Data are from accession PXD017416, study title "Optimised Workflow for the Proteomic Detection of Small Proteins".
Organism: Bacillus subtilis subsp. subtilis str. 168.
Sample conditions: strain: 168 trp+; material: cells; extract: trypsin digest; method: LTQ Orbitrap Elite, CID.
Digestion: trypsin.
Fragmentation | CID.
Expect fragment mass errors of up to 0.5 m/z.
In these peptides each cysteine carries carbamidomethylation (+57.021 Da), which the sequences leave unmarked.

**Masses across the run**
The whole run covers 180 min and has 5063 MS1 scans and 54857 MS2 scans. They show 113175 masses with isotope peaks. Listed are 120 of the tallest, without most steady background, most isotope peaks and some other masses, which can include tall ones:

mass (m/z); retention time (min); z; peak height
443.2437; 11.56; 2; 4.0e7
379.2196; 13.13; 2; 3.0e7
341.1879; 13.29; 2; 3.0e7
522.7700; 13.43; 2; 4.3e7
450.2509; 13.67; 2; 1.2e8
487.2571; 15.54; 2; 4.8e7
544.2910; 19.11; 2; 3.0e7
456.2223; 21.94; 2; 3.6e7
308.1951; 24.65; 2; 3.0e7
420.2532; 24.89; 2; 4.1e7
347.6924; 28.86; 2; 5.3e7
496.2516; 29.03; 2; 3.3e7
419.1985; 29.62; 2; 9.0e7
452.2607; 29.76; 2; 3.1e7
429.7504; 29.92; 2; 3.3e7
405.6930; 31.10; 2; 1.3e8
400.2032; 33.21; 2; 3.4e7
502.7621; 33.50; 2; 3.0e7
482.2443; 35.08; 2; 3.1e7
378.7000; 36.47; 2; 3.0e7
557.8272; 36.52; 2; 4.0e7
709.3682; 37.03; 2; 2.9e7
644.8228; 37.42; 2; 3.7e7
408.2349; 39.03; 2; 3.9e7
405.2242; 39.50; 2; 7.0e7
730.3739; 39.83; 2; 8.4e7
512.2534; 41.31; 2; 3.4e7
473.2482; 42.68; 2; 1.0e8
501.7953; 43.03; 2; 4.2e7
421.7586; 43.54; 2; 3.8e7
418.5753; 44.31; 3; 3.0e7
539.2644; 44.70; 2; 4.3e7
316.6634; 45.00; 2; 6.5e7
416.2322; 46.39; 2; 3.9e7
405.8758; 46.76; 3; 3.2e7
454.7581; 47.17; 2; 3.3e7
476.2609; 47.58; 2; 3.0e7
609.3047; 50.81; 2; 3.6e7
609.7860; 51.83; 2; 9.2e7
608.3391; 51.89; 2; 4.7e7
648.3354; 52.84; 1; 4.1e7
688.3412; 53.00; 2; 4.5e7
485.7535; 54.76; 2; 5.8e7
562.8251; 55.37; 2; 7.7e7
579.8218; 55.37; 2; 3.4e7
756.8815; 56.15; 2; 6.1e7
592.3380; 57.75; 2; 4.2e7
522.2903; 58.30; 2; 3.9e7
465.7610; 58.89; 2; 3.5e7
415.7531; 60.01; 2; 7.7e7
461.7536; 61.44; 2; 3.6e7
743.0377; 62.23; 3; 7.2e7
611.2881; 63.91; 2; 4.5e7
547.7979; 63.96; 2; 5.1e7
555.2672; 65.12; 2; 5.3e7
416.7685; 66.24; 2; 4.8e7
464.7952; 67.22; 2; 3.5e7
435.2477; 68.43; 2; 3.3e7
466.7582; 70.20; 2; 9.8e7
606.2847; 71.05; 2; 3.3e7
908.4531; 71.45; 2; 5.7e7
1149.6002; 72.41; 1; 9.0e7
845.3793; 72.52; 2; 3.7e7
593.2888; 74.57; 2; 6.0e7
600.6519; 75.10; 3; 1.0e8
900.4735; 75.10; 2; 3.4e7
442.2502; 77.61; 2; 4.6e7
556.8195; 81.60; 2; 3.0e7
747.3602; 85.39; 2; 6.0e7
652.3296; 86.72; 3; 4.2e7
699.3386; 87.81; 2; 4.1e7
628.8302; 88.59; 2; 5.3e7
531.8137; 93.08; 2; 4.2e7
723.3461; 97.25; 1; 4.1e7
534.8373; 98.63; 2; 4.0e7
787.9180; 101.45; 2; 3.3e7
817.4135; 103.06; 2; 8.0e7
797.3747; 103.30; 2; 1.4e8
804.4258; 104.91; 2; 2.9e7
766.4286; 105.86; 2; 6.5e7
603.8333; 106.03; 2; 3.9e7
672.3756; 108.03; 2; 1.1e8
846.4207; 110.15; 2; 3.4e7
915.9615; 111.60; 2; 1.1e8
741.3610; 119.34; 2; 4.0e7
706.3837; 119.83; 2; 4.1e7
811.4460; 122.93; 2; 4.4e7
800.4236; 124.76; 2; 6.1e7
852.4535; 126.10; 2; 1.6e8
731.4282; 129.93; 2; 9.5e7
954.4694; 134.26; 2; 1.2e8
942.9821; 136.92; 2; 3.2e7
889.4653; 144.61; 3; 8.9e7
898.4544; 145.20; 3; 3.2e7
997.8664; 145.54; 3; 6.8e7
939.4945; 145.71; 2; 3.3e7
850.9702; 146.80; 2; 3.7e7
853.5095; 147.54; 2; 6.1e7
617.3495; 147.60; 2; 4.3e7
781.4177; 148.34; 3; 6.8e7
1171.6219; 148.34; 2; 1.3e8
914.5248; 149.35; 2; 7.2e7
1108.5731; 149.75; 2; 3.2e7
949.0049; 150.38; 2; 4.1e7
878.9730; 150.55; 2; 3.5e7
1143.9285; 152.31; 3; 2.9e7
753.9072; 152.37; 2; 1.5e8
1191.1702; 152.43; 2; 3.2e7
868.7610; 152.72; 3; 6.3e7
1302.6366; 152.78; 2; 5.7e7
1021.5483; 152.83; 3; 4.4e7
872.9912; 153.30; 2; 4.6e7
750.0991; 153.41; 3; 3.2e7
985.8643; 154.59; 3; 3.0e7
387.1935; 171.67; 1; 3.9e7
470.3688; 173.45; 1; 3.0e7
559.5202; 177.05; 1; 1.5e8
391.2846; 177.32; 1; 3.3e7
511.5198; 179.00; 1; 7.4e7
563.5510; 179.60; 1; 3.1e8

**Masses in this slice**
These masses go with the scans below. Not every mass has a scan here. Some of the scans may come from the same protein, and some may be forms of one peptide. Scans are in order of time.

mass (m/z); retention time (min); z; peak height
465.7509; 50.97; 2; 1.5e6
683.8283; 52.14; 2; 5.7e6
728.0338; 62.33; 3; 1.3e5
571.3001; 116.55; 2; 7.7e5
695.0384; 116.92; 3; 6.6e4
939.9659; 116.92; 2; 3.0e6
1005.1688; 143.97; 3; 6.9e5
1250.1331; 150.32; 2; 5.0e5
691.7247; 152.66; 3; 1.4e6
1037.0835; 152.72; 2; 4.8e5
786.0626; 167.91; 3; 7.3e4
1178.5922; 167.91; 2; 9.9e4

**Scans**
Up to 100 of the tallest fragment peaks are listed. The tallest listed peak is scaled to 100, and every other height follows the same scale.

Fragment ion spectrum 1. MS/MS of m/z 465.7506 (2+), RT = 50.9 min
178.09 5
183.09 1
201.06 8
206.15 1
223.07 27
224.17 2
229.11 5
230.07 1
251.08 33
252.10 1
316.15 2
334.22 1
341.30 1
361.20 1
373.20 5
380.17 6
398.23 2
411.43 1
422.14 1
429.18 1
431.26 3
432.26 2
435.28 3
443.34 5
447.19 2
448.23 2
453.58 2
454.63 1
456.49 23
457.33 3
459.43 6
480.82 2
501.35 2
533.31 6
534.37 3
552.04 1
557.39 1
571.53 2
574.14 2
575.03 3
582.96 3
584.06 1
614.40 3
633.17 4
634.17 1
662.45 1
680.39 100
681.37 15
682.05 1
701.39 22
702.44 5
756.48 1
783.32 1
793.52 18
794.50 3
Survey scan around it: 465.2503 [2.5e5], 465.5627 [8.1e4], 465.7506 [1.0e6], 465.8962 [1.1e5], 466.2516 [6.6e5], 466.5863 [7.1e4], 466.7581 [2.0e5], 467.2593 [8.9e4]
Match: HIFTAWR
Posterior probability: 99%
Source protein: SPbeta prophage-derived stress response protein SCP1 (yorD, P68575)
Assigned peaks:
mz,ion
223.07,a2
251.08,b2
380.17,b3-18
456.49,precursor-18^2
533.31,y4
534.37,y4 iso1
680.39,y5
681.37,y5 iso1
793.52,y6
794.50,y6 iso1

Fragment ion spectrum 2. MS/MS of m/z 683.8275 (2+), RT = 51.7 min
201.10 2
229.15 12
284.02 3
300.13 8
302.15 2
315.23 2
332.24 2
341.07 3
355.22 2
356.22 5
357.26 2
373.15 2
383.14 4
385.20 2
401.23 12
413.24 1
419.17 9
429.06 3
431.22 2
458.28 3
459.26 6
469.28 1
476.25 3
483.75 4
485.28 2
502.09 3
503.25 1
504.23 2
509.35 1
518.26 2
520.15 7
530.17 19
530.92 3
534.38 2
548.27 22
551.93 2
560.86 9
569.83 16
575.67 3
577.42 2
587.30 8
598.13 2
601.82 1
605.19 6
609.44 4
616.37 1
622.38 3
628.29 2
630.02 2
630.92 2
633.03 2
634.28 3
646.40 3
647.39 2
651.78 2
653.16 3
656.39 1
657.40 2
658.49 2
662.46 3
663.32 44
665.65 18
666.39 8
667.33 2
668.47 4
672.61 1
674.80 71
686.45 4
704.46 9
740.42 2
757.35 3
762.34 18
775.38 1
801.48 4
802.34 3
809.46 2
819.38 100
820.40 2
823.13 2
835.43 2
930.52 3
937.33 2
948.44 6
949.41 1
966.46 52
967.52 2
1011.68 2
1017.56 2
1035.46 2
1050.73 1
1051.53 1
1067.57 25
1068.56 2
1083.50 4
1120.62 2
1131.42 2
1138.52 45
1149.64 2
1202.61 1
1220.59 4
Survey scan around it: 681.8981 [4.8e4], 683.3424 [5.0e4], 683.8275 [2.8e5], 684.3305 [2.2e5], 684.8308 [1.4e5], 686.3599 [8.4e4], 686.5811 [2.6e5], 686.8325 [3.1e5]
Match: unknown

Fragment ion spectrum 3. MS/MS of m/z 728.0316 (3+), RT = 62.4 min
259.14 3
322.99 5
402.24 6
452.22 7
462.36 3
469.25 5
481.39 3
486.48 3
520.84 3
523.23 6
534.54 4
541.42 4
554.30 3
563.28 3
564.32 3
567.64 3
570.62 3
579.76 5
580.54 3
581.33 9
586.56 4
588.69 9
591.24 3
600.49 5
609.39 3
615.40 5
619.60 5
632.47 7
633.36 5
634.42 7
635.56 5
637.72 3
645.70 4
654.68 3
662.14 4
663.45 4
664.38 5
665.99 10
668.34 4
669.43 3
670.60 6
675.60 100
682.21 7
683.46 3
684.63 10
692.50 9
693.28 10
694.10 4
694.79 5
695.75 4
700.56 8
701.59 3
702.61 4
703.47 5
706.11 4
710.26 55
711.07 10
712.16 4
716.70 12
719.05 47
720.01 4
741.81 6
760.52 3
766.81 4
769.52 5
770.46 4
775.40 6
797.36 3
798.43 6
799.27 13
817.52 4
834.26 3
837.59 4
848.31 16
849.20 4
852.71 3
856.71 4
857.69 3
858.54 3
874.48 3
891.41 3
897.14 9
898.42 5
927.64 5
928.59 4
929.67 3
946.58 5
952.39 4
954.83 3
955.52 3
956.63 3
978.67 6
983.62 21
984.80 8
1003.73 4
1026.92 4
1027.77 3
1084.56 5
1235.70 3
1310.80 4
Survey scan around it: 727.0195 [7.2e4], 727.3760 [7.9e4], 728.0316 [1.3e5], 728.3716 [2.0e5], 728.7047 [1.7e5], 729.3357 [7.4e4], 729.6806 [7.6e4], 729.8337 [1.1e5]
Match: none found

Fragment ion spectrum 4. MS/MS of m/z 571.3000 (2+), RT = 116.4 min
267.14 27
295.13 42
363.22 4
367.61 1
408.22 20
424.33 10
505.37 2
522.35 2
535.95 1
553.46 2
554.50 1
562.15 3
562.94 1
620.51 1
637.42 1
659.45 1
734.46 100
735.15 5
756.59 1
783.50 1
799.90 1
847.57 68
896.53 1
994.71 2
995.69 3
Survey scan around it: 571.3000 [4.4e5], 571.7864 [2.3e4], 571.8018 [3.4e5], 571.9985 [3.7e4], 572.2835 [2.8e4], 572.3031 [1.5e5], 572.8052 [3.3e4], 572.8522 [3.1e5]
Match: FFLPDEFVK
Posterior probability: 99%
Source protein: Probable phosphatase YqeG (yqeG, P54452)
Assigned peaks:
mz,ion
267.14,a2
295.13,b2
408.22,b3
424.33,y7^2
734.46,y6
847.57,y7
896.53,b7
994.71,y8
995.69,b8

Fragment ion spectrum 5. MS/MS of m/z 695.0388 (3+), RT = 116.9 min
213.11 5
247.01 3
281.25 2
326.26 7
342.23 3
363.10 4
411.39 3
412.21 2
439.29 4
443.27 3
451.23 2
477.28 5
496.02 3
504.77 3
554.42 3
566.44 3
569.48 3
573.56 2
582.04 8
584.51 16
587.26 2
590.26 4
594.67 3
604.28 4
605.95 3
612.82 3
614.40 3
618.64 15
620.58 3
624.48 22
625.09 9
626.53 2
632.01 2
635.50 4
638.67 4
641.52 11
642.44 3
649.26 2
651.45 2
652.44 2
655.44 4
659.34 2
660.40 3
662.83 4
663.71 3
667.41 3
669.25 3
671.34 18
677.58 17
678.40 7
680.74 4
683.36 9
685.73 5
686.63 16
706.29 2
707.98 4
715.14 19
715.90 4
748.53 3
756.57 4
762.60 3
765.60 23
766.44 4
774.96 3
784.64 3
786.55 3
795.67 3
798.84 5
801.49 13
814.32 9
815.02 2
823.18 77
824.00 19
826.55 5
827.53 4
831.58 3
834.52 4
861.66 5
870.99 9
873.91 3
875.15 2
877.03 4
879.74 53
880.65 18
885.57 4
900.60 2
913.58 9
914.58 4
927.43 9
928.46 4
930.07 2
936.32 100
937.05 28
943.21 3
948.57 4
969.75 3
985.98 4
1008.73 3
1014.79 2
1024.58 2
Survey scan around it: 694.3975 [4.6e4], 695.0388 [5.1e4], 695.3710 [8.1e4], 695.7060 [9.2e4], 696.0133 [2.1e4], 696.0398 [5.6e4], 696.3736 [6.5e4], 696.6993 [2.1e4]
Match: IVILDTFNPQGSHLEIMR
Posterior probability: 99%
Source protein: Uncharacterized protein YxbB (yxbB, P46326)
Assigned peaks:
mz,ion
213.11,b2
326.26,b3
439.29,b4
554.42,b5
584.51,y10^2
624.48,y16^3
641.52,y11^2
655.44,b6
715.14,y12^2
765.60,y13^2
823.18,y14^2
879.74,y15^2
885.57,y7
927.43,y16-17^2 or y16-18^2
936.32,y16^2

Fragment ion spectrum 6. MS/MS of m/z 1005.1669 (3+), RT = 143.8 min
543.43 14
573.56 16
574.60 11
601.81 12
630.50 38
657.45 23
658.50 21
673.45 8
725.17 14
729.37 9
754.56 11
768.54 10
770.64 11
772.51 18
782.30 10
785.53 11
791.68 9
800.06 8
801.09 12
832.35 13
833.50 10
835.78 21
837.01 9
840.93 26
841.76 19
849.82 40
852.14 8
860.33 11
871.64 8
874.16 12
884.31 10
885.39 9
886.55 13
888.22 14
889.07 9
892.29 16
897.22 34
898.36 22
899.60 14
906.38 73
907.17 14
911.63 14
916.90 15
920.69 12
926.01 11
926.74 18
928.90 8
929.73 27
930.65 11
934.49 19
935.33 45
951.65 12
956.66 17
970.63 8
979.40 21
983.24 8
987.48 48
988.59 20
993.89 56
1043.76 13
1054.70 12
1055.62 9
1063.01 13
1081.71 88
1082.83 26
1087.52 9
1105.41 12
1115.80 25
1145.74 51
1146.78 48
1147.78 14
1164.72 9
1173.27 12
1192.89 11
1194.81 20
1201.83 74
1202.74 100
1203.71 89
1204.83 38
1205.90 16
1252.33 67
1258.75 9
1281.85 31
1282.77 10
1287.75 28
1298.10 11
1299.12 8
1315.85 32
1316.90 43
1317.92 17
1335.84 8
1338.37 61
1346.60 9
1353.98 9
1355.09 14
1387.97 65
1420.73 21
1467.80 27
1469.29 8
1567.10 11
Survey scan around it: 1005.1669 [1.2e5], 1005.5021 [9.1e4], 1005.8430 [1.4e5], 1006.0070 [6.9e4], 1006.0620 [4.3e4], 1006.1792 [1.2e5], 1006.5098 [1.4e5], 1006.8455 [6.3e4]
Match: ELGEELHFVQNSTGGVLGPQDSWLLMR selected as M+1
Posterior probability: 40%
Also possible: ELGEELHFVQN(deam)STGGVLGPQDSWLLMR (15%)
Source protein: Cystathionine gamma-lyase (mccB, O05394), if the peptide is right
Assigned peaks for the first candidate:
mz,ion
800.06,b15^2
849.82,b16^2
897.22,b17-18^2
906.38,b17^2
920.69,y7
934.49,b18^2
983.24,b19^2
1054.70,b9
1055.62,b9 iso1
1145.74,y9
1164.72,b10-18
1202.74,y10
1203.71,y10 iso1
1298.10,b24^2
1315.85,y11

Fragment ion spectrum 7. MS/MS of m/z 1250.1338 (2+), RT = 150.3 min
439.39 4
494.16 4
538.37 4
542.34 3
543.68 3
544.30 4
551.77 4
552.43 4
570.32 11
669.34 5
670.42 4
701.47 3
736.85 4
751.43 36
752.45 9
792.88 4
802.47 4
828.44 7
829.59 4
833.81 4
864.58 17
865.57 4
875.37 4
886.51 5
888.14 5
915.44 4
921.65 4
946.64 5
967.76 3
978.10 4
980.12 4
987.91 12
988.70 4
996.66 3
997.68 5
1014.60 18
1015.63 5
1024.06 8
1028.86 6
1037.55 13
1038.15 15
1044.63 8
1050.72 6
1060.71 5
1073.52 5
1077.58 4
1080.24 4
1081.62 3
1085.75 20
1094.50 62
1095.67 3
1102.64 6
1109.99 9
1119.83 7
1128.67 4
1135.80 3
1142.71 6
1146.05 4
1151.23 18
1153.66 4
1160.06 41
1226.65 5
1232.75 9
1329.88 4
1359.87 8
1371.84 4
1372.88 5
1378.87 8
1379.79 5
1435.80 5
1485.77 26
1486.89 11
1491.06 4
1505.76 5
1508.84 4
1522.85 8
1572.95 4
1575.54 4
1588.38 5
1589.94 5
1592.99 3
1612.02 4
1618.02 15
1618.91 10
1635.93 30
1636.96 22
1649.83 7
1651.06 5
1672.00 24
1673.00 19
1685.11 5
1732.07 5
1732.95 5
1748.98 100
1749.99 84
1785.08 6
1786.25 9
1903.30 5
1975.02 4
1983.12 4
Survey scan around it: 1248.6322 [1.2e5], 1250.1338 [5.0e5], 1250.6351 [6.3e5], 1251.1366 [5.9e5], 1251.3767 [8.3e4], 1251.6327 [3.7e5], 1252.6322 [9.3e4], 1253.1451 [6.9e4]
Match: VGQDVSEIWNIHGSILPEVLMY
Posterior probability: 99%
Source protein: SPbeta prophage-derived stress response protein SCP1 (yorD, P68575)
Assigned peaks:
mz,ion
751.43,y6
752.45,y6 iso1
828.44,b8
829.59,b8 iso1
864.58,y7
865.57,y7 iso1
996.66,b9-18
997.68,b9-17
1014.60,b9
1015.63,b9 iso1
1037.55,b19^2
1050.72,y18^2
1094.50,b20^2
1128.67,b10
1160.06,b21^2
1371.84,y12
1378.87,b12
1379.79,b12 iso1
1435.80,b13
1485.77,y13
1486.89,y13 iso1
1505.76,b14-17
1522.85,b14
1618.02,b15-18
1635.93,b15
1636.96,b15 iso1
1672.00,y14
1673.00,y14 iso1
1748.98,b16
1749.99,b16 iso1
1785.08,y15
1786.25,y15 iso1
1975.02,b18
1983.12,y17-18

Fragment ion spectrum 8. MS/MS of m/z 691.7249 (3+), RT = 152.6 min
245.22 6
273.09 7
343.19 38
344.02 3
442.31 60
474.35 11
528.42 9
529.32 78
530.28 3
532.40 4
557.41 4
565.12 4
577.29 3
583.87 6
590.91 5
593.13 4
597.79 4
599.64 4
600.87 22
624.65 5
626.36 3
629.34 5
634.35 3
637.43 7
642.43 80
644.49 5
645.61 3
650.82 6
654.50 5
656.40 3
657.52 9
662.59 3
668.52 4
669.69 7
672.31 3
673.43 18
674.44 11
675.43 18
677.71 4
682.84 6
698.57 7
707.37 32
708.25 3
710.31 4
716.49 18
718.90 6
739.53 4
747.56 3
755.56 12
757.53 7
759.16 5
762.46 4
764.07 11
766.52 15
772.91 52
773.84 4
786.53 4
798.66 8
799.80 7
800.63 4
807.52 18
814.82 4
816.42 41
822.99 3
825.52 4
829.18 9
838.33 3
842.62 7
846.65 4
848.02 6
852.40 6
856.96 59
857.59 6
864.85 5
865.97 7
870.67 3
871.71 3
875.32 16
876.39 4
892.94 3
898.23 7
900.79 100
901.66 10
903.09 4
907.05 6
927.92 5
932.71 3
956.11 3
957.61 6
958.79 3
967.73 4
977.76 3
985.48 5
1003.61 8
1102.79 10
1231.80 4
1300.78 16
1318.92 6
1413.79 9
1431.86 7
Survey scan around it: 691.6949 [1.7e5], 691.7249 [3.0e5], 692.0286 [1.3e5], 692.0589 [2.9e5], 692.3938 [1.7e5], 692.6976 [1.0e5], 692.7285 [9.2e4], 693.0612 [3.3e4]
Match: LFTIAESLGAVESLISVPAR
Posterior probability: 99%
Source protein: Cystathionine gamma-lyase (mccB, O05394)
Assigned peaks:
mz,ion
343.19,y3
442.31,y4
528.42,b5-18
529.32,y5
530.28,y5 iso1
642.43,y6
656.40,y13^2
657.52,b6-18
675.43,b6
707.37,b14-18^2
716.49,b14^2
755.56,y7
762.46,b7
764.07,b15-18^2
772.91,b15^2
807.52,b16-18^2
816.42,b16^2
825.52,y8-17
842.62,y8
856.96,y17^2 or b17-18^2
865.97,b17^2
907.05,y18^2
1003.61,b10
1102.79,b11
1231.80,b12
1300.78,b13-18
1413.79,b14-18
1431.86,b14

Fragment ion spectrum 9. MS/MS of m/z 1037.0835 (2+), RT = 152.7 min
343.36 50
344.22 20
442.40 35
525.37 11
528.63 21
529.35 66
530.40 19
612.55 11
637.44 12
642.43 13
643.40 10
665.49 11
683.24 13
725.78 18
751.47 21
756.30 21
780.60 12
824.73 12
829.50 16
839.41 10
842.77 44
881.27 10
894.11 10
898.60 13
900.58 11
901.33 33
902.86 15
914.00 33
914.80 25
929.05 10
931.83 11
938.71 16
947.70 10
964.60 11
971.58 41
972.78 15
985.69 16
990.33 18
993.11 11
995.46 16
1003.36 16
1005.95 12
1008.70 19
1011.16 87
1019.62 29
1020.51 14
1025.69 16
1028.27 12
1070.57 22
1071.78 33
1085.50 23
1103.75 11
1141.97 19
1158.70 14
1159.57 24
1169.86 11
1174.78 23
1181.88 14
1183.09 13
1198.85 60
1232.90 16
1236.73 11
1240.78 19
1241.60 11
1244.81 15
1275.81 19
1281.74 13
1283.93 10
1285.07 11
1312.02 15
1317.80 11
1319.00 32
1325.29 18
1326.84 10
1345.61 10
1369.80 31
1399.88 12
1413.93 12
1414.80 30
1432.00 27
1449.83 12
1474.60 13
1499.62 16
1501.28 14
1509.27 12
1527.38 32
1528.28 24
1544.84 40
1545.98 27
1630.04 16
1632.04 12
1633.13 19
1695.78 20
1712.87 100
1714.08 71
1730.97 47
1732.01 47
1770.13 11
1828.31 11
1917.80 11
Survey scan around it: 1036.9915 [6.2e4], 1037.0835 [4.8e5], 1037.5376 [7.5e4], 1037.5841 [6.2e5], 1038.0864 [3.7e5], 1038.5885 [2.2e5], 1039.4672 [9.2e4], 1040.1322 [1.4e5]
The same neutral mass as scan 8, in a different charge state and at about the same time. Shared peaks include scan 8's b14, y3, y4, y5, y6 and y8.
Match: LFTIAESLGAVESLISVPAR
Posterior probability: 99%
Source protein: Cystathionine gamma-lyase (mccB, O05394)
Assigned peaks:
mz,ion
343.36,y3
442.40,y4
529.35,y5
530.40,y5 iso1
642.43,y6
842.77,y8
971.58,y9
985.69,b10-18
1028.27,precursor-18^2
1070.57,y10
1141.97,y11
1198.85,y12
1312.02,y13
1319.00,b13
1413.93,b14-18
1432.00,b14
1544.84,b15
1545.98,b15 iso1
1632.04,b16
1730.97,b17
1732.01,b17 iso1
1828.31,b18

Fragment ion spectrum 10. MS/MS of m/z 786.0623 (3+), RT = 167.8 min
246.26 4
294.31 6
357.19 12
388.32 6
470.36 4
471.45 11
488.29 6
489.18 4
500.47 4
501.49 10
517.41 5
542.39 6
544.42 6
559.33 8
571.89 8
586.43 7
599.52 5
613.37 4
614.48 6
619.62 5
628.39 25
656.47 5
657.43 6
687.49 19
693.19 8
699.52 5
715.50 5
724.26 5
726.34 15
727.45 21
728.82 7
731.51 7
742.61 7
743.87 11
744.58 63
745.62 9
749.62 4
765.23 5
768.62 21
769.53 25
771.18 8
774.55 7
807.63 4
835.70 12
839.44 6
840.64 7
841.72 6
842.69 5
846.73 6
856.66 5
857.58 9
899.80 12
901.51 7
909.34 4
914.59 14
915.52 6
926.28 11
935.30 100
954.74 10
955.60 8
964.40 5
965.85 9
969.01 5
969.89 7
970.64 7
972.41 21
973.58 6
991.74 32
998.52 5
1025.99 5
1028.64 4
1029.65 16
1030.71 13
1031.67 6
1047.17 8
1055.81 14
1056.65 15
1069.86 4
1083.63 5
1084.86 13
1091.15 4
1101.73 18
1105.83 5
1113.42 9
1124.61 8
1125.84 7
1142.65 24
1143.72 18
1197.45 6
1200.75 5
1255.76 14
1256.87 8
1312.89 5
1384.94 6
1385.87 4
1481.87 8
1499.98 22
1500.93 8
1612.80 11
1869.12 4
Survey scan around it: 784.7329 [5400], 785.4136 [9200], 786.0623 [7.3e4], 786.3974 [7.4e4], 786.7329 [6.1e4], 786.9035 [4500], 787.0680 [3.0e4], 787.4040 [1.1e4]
Match: ISVGIEDAEDLLEDIGQALENI
Posterior probability: 99%
Source protein: Cystathionine gamma-lyase (mccB, O05394)
Assigned peaks:
mz,ion
246.26,y2
357.19,b4
471.45,y4-17
488.29,y4
559.33,y5
571.89,b11^2
599.52,b6
628.39,b12^2
687.49,y6
693.19,b13^2
727.45,y7-17
744.58,y7
745.62,y7 iso1
835.70,b16^2
840.64,y8-17
857.58,y8
899.80,b17^2
914.59,b9
915.52,b9 iso1
926.28,b18-18^2
935.30,b18^2
954.74,y9-18
972.41,y9
973.58,y9 iso1
991.74,b19^2
1029.65,b10
1030.71,b10 iso1
1047.17,b20-18^2
1083.63,y10-18
1101.73,y10
1113.42,b21^2
1124.61,b11-18
1142.65,b11
1143.72,b11 iso1
1255.76,b12
1256.87,b12 iso1
1384.94,b13
1385.87,b13 iso1
1481.87,b14-18
1499.98,b14
1500.93,b14 iso1
1612.80,b15
1869.12,b18

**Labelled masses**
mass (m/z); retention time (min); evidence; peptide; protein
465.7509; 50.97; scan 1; HIFTAWR; yorD
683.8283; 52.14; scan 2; unassigned; -
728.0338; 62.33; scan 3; unassigned; -
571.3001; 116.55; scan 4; FFLPDEFVK; yqeG
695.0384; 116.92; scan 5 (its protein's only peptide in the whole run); IVILDTFNPQGSHLEIMR; yxbB (rests on one peptide)
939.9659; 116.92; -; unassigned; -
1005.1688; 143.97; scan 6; ELGEELHFVQNSTGGVLGPQDSWLLMR selected as M+1 (only a guess); mccB, if the peptide is right
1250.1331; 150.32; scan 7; VGQDVSEIWNIHGSILPEVLMY; yorD
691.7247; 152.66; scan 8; LFTIAESLGAVESLISVPAR; mccB
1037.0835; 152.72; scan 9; LFTIAESLGAVESLISVPAR; mccB
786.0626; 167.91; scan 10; ISVGIEDAEDLLEDIGQALENI; mccB
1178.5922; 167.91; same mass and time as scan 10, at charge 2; ISVGIEDAEDLLEDIGQALENI; mccB

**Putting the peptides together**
- Scans 1 and 7: 2 peptides of SPbeta prophage-derived stress response protein SCP1 (yorD, P68575). These scans cover residues 5-26 and 46-52 of its 104 residues.
- Scans 8, 9 and 10: 2 peptides of Cystathionine gamma-lyase (mccB, O05394). These scans cover residues 316-335 and 358-379 of its 379 residues. Scan 6 may belong here too.